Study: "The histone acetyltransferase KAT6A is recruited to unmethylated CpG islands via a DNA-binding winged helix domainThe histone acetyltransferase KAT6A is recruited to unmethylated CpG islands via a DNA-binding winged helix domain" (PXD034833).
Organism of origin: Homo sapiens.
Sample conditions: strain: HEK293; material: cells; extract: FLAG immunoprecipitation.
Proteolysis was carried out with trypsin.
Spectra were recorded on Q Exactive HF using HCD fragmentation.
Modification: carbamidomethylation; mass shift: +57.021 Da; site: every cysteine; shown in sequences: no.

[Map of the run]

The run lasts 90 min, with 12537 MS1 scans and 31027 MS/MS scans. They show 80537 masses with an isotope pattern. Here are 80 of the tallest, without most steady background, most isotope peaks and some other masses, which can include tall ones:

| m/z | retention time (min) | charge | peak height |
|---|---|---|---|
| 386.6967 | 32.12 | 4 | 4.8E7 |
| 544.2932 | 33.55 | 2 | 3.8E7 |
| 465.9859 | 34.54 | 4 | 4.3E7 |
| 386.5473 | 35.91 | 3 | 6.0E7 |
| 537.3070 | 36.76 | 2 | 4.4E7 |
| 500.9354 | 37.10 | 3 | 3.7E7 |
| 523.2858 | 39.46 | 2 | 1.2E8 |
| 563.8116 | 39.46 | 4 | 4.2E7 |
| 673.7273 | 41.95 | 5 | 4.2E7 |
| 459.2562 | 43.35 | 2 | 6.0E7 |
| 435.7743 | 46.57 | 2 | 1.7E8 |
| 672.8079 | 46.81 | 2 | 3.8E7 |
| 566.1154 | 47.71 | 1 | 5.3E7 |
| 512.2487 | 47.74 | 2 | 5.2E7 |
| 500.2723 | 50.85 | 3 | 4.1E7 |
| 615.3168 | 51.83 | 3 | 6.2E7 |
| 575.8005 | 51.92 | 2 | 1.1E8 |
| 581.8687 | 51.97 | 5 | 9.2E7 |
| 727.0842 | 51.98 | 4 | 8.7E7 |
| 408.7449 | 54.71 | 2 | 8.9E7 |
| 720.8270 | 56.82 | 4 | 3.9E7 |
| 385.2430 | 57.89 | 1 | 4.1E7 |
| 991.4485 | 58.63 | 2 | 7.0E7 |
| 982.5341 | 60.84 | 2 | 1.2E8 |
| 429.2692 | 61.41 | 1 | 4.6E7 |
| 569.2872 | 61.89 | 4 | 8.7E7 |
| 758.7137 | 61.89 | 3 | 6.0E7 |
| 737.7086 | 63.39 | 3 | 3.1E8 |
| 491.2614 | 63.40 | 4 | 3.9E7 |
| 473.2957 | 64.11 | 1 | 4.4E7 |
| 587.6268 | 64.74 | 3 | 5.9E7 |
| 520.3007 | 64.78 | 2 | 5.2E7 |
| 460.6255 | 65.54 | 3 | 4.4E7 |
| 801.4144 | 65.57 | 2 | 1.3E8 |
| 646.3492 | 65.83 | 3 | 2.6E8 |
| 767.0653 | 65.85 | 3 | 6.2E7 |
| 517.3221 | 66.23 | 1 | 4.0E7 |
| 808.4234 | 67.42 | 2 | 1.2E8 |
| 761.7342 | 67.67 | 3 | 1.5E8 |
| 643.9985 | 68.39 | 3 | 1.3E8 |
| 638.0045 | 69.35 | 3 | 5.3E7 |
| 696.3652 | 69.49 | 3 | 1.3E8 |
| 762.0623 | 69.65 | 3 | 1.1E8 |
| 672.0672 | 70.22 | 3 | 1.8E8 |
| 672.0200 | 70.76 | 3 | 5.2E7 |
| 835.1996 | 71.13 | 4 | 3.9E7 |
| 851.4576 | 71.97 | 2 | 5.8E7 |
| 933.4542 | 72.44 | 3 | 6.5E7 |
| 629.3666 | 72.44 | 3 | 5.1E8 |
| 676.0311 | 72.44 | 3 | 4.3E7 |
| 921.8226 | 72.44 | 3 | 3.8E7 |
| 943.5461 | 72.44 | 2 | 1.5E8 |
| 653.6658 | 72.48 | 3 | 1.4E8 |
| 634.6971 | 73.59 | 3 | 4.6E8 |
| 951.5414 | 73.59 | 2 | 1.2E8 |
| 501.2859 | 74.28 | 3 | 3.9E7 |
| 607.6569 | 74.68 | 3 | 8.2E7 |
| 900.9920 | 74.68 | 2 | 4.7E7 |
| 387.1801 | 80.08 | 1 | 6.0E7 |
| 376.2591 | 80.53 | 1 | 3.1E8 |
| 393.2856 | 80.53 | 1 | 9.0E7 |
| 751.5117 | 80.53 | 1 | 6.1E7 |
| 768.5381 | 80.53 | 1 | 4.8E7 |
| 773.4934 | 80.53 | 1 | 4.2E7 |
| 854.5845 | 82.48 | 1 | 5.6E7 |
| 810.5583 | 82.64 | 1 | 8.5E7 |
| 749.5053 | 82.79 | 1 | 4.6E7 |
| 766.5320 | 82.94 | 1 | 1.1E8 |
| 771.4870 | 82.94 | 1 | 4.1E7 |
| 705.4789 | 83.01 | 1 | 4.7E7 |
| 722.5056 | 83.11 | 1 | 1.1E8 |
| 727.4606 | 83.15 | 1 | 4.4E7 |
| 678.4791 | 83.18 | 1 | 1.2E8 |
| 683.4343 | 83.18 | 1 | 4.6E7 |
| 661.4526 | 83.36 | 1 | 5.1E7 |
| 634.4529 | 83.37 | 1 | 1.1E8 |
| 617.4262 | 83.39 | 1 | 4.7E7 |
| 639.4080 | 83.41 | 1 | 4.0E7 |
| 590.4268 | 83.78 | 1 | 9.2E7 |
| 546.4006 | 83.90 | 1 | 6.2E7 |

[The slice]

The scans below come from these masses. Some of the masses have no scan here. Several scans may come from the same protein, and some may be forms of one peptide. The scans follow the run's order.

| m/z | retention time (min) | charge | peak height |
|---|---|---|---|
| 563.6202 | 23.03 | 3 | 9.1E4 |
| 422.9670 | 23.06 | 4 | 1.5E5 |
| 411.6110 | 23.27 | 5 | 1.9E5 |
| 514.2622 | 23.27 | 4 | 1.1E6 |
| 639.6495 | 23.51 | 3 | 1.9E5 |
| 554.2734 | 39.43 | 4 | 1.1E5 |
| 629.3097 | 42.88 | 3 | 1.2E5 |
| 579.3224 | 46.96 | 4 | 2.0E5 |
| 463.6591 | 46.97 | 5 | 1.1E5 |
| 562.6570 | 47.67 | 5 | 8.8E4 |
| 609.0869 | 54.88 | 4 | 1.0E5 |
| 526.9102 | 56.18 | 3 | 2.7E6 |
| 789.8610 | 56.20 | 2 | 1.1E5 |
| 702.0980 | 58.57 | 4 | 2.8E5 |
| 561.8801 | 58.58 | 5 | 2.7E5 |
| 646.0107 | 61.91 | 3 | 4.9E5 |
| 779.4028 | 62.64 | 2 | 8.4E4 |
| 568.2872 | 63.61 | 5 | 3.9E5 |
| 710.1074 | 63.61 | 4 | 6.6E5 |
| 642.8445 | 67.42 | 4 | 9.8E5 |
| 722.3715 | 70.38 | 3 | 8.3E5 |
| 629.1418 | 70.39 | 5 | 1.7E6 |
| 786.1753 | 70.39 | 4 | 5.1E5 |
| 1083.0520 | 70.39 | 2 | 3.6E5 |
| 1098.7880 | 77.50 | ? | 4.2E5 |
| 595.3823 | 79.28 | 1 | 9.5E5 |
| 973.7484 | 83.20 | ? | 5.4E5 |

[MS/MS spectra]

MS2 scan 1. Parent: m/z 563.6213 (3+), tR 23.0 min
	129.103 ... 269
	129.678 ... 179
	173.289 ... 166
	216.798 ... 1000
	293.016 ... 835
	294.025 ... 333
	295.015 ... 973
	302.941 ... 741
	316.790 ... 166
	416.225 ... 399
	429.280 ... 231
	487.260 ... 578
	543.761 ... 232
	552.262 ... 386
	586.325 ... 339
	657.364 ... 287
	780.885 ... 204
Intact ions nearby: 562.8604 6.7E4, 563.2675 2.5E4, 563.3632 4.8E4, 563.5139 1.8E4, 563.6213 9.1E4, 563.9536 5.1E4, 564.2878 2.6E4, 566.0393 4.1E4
Marked peaks:
487.260	y(5)+
416.225	y(4)+
552.262	b(10)++
586.325	y(6)+
657.364	y(7)+
780.885	y(15)++
Likeliest peptide: KGYRHDSSTAVAGSPR
ID confidence: 90%
Lower-ranked matches: -
Source protein: Activating signal cointegrator 1 complex subunit 2 (ASCC2, Q9H1I8)

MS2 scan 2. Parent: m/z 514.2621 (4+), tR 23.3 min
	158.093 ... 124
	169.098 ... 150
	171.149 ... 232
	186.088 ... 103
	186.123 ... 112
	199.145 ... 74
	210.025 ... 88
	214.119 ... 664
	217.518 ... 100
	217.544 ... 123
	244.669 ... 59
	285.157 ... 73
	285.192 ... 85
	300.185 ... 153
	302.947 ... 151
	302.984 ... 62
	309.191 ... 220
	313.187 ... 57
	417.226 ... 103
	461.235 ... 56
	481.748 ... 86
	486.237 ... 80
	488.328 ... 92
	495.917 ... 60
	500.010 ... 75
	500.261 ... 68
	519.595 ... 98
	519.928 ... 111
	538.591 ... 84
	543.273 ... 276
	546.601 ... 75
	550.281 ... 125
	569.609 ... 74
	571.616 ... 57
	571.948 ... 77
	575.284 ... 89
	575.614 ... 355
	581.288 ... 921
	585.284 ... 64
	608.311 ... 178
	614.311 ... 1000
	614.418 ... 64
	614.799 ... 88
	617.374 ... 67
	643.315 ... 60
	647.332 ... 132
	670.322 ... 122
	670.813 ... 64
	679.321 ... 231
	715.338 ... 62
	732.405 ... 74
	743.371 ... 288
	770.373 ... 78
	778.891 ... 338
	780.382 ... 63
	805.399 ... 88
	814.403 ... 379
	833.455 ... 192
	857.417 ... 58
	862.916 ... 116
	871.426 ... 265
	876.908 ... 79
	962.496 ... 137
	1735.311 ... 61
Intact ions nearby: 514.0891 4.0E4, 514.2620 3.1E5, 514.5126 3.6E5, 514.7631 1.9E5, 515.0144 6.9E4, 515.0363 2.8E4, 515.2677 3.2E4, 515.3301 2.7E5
Marked peaks:
614.311	y(16)+++
581.288	y(15)+++
214.119	b(3)+
814.403	y(14)++
778.891	y(13)++
743.371	y(12)++
543.273	y(14)+++
871.426	y(15)++
171.149	internal VV-CO
679.321	y(11)++
309.191	y(5)++
833.455	y(7)+
300.185	y(5)-H2O++
962.496	y(8)+
647.332	y(17)+++
550.281	y(9)++
158.093	internal NA-CO
670.322	y(11)-H2O++
862.916	y(15)-NH3++
186.123	a(3)+
519.928	y(13)+++ iso1
417.226	y(7)++
186.088	internal NA
519.595	y(13)+++
488.328	y(4)+
805.399	y(14)-H2O++
614.799	y(10)++
481.748	y(8)++
285.192	a(4)+
770.373	y(13)-NH3++
500.010	y(18)++++
732.405	y(6)+
199.145	internal VV
285.157	internal VNA
500.261	y(18)++++ iso1
617.374	y(5)+
670.813	y(11)-NH3++
495.917	y(12)+++
244.669	y(4)++
313.187	b(4)+
Likeliest peptide: GGVVNAAKEEHETDEKRGK
ID confidence: 99%
Lower-ranked matches: -
Source protein: U2 snRNP-associated SURP motif-containing protein (U2SURP, O15042)

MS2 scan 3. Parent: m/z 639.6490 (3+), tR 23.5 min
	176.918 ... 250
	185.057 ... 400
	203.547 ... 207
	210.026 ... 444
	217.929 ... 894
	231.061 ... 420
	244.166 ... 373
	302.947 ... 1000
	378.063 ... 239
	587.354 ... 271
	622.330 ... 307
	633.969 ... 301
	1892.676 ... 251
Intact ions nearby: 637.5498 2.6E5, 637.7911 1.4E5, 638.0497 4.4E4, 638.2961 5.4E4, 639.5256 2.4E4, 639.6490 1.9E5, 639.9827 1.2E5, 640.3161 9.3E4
Marked peaks:
231.061	b(2)+
244.166	y(2)+
622.330	y(11)++
633.969	p-NH3+++
587.354	y(5)+
Likeliest peptide: DDSNNKTLAEQNTKNPK
ID confidence: 90%
Lower-ranked matches: -
Source protein: Zinc finger protein 638 (ZNF638, Q14966)

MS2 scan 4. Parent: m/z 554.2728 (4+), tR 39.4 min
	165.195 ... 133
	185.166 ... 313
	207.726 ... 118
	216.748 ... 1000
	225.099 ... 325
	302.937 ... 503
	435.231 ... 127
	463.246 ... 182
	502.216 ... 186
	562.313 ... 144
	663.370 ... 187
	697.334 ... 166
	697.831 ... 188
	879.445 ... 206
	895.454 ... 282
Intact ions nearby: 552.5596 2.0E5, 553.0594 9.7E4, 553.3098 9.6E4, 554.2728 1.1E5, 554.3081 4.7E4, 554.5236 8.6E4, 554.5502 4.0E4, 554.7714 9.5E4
Marked peaks:
225.099	b(2)+
879.445	y(7)+
697.831	y(12)++ iso1
663.370	y(5)+
463.246	y(3)+
697.334	y(12)++
562.313	y(4)+
435.231	b(4)+
Likeliest peptide: HSPIKEEPCGSLSETVCKR
ID confidence: 90%
Lower-ranked matches: -
Source protein: Male-specific lethal 1 homolog (MSL1, Q68DK7)

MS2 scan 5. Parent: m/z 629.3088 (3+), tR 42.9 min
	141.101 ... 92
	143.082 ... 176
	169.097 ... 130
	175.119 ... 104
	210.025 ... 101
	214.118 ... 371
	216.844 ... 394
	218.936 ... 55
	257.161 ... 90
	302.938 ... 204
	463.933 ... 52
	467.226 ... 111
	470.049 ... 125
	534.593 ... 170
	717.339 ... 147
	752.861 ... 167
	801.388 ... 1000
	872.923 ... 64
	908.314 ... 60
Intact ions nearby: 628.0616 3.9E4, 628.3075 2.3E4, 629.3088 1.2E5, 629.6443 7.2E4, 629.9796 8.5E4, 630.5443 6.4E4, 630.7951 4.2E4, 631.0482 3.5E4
Marked peaks:
801.388	y(14)++
214.118	b(3)+
143.082	b(2)+
752.861	y(13)++
717.339	y(12)++
169.097	internal AP
467.226	y(3)+
175.119	y(1)+
141.101	internal AP-CO
Likeliest peptide: AAAAPAGGNPEQRLDYER
ID confidence: 90%
Lower-ranked matches: -
Source protein: Male-specific lethal 1 homolog (MSL1, Q68DK7)

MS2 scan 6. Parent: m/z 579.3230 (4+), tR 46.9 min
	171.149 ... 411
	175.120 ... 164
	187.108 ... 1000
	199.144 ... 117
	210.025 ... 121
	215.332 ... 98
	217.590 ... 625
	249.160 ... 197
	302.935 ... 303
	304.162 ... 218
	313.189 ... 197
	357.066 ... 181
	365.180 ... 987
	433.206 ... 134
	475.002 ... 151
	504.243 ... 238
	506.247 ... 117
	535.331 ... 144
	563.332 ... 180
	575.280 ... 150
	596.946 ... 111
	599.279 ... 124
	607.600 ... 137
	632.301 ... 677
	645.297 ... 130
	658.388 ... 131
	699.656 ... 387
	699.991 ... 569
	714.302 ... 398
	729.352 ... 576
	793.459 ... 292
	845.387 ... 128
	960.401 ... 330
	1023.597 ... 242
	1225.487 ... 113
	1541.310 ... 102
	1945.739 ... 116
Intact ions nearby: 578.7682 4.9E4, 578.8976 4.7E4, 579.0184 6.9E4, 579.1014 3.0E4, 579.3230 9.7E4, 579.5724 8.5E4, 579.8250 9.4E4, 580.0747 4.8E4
Marked peaks:
365.180	y(7)++
632.301	y(6)+
729.352	y(7)+
171.149	a(2)+
793.459	b(14)++
504.243	y(4)+
304.162	y(2)+
313.189	b(3)+
563.332	b(5)+
175.120	y(1)+
575.280	y(5)+
433.206	y(3)+
199.144	b(2)+
Likeliest peptide: VVNLHPLKKQPPSFPGAAEER
ID confidence: 99%
Lower-ranked matches: -
Source protein: General transcription factor 3C polypeptide 1 (GTF3C1, Q12789)

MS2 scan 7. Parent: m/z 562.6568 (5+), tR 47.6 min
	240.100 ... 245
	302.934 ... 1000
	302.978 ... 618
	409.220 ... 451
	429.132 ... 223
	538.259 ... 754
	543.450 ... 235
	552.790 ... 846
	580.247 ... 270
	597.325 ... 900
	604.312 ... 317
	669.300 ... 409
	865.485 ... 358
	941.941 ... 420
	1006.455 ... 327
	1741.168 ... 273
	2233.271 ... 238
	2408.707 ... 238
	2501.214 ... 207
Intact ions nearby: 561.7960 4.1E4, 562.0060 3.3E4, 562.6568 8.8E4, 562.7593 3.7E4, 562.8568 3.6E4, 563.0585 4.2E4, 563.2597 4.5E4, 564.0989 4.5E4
Marked peaks:
538.259	y(4)+
409.220	y(3)+
941.941	b(15)++
669.300	y(5)+
1006.455	b(16)++
Likeliest peptide: KRPYNSMYETREPTEEEMEAYR
ID confidence: 60%
Lower-ranked matches: anything else (40%)
Source protein: Pre-mRNA-splicing factor SLU7 (SLU7, O95391), if the peptide is right

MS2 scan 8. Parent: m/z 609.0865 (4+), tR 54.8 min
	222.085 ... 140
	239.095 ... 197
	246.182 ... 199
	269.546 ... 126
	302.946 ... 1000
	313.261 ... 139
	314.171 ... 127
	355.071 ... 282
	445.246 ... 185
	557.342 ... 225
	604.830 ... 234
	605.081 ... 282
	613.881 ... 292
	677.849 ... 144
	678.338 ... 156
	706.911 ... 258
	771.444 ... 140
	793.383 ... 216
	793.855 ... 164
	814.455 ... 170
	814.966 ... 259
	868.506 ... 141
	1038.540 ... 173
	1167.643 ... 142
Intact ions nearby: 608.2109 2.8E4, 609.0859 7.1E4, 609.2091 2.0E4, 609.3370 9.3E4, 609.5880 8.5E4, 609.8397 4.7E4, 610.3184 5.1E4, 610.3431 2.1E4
Marked peaks:
613.881	y(11)++
605.081	p-NH3++++ iso1
706.911	y(13)++
604.830	p-NH3++++
557.342	y(10)++
246.182	y(2)+
814.455	y(15)++
Likeliest peptide: GSKKNYQSQADIPIRSPFGIVK
ID confidence: 60%
Lower-ranked matches: anything else (40%)
Source protein: Zinc finger protein 638 (ZNF638, Q14966), if the peptide is right

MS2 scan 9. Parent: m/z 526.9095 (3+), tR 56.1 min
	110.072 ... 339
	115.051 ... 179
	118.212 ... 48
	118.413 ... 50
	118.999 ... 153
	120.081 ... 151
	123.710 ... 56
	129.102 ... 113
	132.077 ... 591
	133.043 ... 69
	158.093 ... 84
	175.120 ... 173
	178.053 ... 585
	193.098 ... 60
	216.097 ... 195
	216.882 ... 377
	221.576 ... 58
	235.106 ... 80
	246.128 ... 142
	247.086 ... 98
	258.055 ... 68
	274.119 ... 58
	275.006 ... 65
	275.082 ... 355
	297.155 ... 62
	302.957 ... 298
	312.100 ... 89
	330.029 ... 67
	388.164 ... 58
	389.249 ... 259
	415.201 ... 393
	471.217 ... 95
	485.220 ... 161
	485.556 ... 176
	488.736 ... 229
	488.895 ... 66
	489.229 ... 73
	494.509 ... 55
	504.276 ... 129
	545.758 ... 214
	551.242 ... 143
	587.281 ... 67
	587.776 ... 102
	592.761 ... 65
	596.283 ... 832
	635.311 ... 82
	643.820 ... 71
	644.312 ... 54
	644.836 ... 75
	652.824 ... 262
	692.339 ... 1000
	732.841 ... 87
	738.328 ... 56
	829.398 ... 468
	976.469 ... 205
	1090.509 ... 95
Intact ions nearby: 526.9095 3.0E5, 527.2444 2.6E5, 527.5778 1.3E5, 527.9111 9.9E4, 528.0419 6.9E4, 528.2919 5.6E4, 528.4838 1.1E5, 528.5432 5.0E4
Marked peaks:
692.339	y(6)+
596.283	y(10)++
829.398	y(7)+
415.201	y(7)++
275.082	b(2)+
110.072	immonium H
652.824	y(11)++
389.249	y(3)+
488.736	y(8)++
545.758	y(9)++
976.469	y(8)+
216.097	internal TN
175.120	y(1)+
120.081	immonium F
246.128	internal CL-CO
504.276	y(4)+
587.776	y(10)-NH3++
247.086	a(2)+
1090.509	y(9)+
732.841	y(12)++
158.093	y(1)-NH3+
635.311	y(5)+
489.229	y(12)+++ iso1
643.820	y(11)-H2O++
133.043	immonium C(cam)
258.055	b(2)-NH3+
587.281	y(10)-H2O++
488.895	y(12)+++
388.164	b(3)+
274.119	internal CL
644.312	y(11)-NH3++
Likeliest peptide: NCLTNFHGMDLTR
ID confidence: 99%
Lower-ranked matches: -
Source protein: Small ribosomal subunit protein eS1 (RPS3A, P61247)

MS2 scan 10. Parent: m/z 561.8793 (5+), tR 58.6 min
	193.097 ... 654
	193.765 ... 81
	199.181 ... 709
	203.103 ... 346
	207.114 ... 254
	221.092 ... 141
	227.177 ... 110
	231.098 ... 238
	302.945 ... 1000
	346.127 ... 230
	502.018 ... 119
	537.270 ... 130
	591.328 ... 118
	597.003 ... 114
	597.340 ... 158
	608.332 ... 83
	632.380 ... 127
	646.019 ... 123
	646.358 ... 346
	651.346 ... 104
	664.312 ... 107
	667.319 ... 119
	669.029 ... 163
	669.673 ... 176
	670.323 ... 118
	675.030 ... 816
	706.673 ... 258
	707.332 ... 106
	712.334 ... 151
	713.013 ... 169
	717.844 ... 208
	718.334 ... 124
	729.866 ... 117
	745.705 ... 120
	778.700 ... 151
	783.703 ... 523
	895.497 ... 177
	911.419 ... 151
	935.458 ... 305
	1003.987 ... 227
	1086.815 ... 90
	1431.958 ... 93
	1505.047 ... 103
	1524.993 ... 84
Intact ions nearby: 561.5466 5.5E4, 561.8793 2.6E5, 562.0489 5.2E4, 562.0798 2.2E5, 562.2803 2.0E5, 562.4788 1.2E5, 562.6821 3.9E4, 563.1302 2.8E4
Marked peaks:
199.181	a(2)+
783.703	y(20)+++
935.458	y(8)+
346.127	internal TED
1003.987	y(17)++
717.844	y(12)++
712.334	y(18)+++
911.419	y(15)++
632.380	y(5)+
667.319	y(11)++
227.177	b(2)+
Likeliest peptide: LITEDVQGKNCLTNFHGMDLTRDK
ID confidence: 90%
Lower-ranked matches: -
Source protein: Small ribosomal subunit protein eS1 (RPS3A, P61247)

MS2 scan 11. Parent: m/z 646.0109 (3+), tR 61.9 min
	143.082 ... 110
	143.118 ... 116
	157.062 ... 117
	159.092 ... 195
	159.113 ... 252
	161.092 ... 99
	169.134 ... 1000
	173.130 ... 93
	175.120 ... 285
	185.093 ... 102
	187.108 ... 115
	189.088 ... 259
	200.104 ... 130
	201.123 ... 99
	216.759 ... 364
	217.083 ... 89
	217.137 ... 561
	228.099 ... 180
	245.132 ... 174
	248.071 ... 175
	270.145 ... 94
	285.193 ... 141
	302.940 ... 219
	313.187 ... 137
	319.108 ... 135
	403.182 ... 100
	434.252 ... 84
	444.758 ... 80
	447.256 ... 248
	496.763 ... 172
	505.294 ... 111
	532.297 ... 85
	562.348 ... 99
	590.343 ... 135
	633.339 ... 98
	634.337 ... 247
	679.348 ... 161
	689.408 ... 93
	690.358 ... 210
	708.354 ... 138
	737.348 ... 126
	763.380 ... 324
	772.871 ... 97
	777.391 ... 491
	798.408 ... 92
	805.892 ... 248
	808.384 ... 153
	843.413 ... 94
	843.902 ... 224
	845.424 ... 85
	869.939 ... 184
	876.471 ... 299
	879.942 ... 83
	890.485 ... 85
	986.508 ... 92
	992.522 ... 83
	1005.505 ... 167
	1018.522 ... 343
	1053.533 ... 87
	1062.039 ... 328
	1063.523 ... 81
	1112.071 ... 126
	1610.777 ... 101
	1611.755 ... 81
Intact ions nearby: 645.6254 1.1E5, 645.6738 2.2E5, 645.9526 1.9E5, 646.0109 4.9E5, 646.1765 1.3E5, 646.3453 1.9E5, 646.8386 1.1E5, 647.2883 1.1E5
Marked peaks: none made
Likeliest peptide: no peptide assigned

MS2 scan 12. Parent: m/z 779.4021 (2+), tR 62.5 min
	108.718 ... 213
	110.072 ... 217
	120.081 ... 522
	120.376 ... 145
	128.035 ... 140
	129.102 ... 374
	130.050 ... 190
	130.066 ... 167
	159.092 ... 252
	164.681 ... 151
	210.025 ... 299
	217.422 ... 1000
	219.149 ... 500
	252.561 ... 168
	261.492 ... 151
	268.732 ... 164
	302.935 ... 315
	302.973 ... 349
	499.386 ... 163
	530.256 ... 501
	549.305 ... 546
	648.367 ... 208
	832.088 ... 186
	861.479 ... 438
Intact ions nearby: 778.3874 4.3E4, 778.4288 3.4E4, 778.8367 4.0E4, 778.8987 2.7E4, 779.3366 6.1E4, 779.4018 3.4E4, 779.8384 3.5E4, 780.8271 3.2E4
Marked peaks: none made
Likeliest peptide: no reliable match

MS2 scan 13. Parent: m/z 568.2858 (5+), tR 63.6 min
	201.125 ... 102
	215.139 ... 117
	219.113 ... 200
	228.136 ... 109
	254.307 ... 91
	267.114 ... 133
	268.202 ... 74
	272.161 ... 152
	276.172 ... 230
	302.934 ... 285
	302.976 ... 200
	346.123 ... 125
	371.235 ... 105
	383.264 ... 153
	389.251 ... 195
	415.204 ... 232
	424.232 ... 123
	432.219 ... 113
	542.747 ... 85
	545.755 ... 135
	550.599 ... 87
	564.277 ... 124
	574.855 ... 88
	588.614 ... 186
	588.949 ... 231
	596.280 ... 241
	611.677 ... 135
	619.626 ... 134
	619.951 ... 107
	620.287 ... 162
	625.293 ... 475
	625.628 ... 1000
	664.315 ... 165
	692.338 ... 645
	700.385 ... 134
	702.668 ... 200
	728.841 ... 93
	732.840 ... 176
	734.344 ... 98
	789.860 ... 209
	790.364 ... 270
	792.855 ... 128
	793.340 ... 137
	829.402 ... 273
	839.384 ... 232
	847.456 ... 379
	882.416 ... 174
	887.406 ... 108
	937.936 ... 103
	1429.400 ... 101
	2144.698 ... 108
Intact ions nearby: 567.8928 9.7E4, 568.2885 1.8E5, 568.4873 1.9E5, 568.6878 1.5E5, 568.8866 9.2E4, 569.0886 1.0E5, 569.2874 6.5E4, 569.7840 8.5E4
Relative to scan 9, this peptide measures about 1258.69 Da heavier. Shared peaks include scan 9's y(6)+, y(7)+, y(7)++, y(9)++, y(10)++ and y(12)++.
Marked peaks:
692.338	y(6)+
847.456	b(7)+
829.402	y(7)+
790.364	y(13)++ iso1
596.280	y(10)++
415.204	y(7)++
588.949	y(15)+++ iso1
276.172	b(2)+
789.860	y(13)++
702.668	y(18)+++
389.251	b(3)+
588.614	y(15)+++
732.840	y(12)++
882.416	y(15)++
664.315	y(17)+++
545.755	y(9)++
346.123	internal TED
424.232	b(7)++
371.235	y(3)-H2O+
937.936	y(16)-NH3++
Likeliest peptide: FKLITEDVQGKNCLTNFHGMDLTR
ID confidence: 90%
Lower-ranked matches: -
Source protein: Small ribosomal subunit protein eS1 (RPS3A, P61247)

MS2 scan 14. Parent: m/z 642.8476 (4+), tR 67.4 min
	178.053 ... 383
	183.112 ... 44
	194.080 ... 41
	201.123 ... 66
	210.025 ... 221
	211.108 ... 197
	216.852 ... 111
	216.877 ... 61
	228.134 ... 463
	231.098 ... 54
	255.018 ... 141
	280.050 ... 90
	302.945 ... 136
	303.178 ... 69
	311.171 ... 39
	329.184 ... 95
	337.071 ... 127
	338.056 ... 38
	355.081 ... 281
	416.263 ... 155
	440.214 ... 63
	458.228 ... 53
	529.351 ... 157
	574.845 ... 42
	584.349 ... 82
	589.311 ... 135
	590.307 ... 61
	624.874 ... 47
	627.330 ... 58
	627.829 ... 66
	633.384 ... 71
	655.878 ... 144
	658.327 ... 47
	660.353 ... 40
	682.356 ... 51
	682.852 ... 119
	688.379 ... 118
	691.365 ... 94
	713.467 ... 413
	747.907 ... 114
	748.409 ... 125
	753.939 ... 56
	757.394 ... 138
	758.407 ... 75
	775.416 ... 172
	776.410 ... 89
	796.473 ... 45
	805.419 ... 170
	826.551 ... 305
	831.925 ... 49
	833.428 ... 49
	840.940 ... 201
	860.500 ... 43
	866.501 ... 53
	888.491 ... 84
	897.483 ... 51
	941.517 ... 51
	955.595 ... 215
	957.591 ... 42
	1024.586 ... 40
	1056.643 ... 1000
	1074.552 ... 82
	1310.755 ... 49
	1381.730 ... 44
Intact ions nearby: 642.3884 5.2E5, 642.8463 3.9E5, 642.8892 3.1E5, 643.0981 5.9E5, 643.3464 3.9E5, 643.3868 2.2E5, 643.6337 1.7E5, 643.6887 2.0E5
Marked peaks:
840.940	y(14)++
775.416	b(7)+
805.419	y(13)++
757.394	b(7)-H2O+
589.311	b(5)+
748.409	y(12)++ iso1
682.852	y(11)-NH3++
688.379	b(6)+
747.907	y(12)++
691.365	y(11)++
888.491	b(8)+
1074.552	b(10)+
627.829	y(10)++ iso1
627.330	y(10)++
941.517	b(9)-H2O+
682.356	y(11)-H2O++
897.483	y(15)++
831.925	y(14)-H2O++
796.473	y(6)+
1381.730	y(11)+
860.500	a(8)+
1024.586	y(8)+
Likeliest peptide: GRVFEVSLADLQNDEVAFRKFK
ID confidence: 90%
Lower-ranked matches: -
Source protein: Small ribosomal subunit protein eS1 (RPS3A, P61247)
Probably co-isolated: VQTEIALLLQR, 2+, precursor 642.39. Ions: b(2)+ 228.134, y(2)+ 303.178, b(3)+ 329.184, y(3)+ 416.263, b(4)+ 458.228, y(6)+ 713.467, y(7)+ 826.551, y(8)+ 955.595, y(9)+ 1056.643

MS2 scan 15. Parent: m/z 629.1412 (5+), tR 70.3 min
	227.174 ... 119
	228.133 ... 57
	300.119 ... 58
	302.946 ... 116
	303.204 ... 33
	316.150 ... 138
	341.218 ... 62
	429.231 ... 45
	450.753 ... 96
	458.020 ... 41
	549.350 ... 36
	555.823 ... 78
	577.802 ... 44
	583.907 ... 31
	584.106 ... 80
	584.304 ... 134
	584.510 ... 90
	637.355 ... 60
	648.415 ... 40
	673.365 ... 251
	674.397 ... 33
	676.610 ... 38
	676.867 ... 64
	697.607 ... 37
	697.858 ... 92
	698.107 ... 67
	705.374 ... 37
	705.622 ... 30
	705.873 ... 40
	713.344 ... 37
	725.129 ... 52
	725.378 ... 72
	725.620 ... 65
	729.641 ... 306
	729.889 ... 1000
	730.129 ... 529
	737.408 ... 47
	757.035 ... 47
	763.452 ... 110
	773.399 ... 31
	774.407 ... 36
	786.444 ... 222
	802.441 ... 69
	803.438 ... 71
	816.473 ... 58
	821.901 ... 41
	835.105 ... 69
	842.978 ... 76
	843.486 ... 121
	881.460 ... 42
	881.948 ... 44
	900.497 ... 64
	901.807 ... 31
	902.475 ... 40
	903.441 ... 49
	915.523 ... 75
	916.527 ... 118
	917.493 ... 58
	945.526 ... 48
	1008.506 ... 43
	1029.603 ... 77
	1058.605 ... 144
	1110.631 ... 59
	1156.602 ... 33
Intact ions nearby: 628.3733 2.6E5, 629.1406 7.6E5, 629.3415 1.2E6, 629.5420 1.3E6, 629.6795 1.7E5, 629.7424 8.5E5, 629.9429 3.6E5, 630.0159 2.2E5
Marked peaks:
584.304	y(25)^5 iso2
227.174	b(2)+
763.452	y(6)+
450.753	y(7)++
584.106	y(25)^5 iso1
555.823	y(9)++
835.105	y(21)+++
900.497	y(7)+
637.355	y(10)++
1110.631	y(9)+
737.408	y(12)++
881.460	y(14)++
648.415	y(5)+
549.350	y(4)+
583.907	y(25)^5
773.399	y(19)+++
901.807	y(23)+++
Likeliest peptide: LIPDSIGKDIEKACQSIYPLHDVFVRK
ID confidence: 90%
Lower-ranked matches: -
Source protein: Small ribosomal subunit protein eS1 (RPS3A, P61247)

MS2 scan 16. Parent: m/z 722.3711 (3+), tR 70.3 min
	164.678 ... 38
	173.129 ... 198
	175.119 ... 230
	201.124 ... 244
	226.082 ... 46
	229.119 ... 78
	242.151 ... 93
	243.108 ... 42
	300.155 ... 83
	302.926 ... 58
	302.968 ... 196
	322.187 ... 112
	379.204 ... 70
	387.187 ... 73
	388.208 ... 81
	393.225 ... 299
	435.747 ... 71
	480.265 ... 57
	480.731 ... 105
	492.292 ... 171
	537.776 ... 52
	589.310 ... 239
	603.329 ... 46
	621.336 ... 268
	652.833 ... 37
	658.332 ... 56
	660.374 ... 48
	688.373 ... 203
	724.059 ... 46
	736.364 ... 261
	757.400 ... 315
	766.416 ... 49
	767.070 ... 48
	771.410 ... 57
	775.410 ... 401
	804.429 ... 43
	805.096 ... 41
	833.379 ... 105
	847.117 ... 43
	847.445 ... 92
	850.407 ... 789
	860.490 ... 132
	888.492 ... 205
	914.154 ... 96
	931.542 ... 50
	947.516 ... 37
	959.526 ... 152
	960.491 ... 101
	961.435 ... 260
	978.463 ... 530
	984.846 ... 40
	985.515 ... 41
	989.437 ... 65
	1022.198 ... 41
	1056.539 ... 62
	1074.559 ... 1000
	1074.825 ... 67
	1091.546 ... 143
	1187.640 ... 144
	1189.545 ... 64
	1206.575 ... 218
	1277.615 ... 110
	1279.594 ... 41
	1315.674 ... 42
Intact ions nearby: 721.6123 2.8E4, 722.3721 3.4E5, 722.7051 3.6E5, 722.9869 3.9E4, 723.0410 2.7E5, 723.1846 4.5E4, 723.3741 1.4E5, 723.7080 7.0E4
Compared with scan 14, this peptide measures about 403.27 Da lighter. The peaks in common include scan 14's b(5)+, b(6)+, b(7)+, b(8)+ and b(10)+. Moved by the same mass: scan 14's y(11)+ to 978.463 (y(8)+ here).
Marked peaks:
1074.559	b(10)+
850.407	y(7)+
978.463	y(8)+
775.410	b(7)+
757.400	b(7)-H2O+
393.225	y(3)+
621.336	y(5)+
736.364	y(6)+
961.435	y(8)-NH3+
201.124	internal SL
589.310	b(5)+
175.119	y(1)+
1206.575	y(10)+
888.492	b(8)+
688.373	b(6)+
173.129	internal SL-CO
492.292	y(4)+
959.526	b(9)+
1187.640	b(11)+
1091.546	y(9)+
322.187	y(2)+
1277.615	y(11)+
480.731	y(8)-H2O++
833.379	y(7)-NH3+
242.151	internal LQ
300.155	internal LAD
388.208	b(7)++
229.119	internal EV
387.187	internal SLAD
435.747	b(8)-H2O++
379.204	b(7)-H2O++
1189.545	y(10)-NH3+
1056.539	b(10)-H2O+
480.265	b(9)++
537.776	b(10)++
931.542	a(9)+
603.329	y(5)-H2O+
243.108	internal QN
Likeliest peptide: GRVFEVSLADLQNDEVAFR
ID confidence: 99%
Lower-ranked matches: -
Source protein: Small ribosomal subunit protein eS1 (RPS3A, P61247)

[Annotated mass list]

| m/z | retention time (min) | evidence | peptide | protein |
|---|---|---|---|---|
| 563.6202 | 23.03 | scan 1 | KGYRHDSSTAVAGSPR | ASCC2 |
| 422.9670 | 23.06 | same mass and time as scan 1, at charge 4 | KGYRHDSSTAVAGSPR | ASCC2 |
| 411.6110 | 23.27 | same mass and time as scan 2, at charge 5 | GGVVNAAKEEHETDEKRGK | U2SURP |
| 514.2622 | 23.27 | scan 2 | GGVVNAAKEEHETDEKRGK | U2SURP |
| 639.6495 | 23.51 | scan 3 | DDSNNKTLAEQNTKNPK | ZNF638 |
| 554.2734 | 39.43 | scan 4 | HSPIKEEPCGSLSETVCKR | MSL1 |
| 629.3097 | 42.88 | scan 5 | AAAAPAGGNPEQRLDYER | MSL1 |
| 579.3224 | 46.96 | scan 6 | VVNLHPLKKQPPSFPGAAEER | GTF3C1 |
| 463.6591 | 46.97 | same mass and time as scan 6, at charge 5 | VVNLHPLKKQPPSFPGAAEER | GTF3C1 |
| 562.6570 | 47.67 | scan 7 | KRPYNSMYETREPTEEEMEAYR (uncertain) | SLU7, if the peptide is right |
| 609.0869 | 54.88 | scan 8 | GSKKNYQSQADIPIRSPFGIVK (uncertain) | ZNF638, if the peptide is right |
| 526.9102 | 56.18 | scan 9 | NCLTNFHGMDLTR | RPS3A |
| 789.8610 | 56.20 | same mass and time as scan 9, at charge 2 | NCLTNFHGMDLTR | RPS3A |
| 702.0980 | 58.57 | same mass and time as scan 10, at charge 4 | LITEDVQGKNCLTNFHGMDLTRDK | RPS3A |
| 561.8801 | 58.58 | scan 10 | LITEDVQGKNCLTNFHGMDLTRDK | RPS3A |
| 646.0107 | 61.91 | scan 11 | no label | - |
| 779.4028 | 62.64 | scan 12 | no label | - |
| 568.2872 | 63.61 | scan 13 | FKLITEDVQGKNCLTNFHGMDLTR | RPS3A |
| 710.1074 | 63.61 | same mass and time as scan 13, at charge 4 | FKLITEDVQGKNCLTNFHGMDLTR | RPS3A |
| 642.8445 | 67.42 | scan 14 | GRVFEVSLADLQNDEVAFRKFK | RPS3A |
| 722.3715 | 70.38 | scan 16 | GRVFEVSLADLQNDEVAFR | RPS3A |
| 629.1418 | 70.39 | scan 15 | LIPDSIGKDIEKACQSIYPLHDVFVRK | RPS3A |
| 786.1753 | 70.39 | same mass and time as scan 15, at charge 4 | LIPDSIGKDIEKACQSIYPLHDVFVRK | RPS3A |
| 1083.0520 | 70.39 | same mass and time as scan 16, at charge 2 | GRVFEVSLADLQNDEVAFR | RPS3A |
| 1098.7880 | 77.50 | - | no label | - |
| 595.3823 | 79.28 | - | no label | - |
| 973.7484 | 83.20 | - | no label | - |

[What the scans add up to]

- Scans 4 and 5: 2 peptides of Male-specific lethal 1 homolog (MSL1, Q68DK7). These scans cover residues 10-27 and 361-379 of its 614 residues.
- Scans 9, 10, 13, 14, 15 and 16: 6 peptides of Small ribosomal subunit protein eS1 (RPS3A, P61247). These scans cover residues 64-109 and 188-214 of its 264 residues.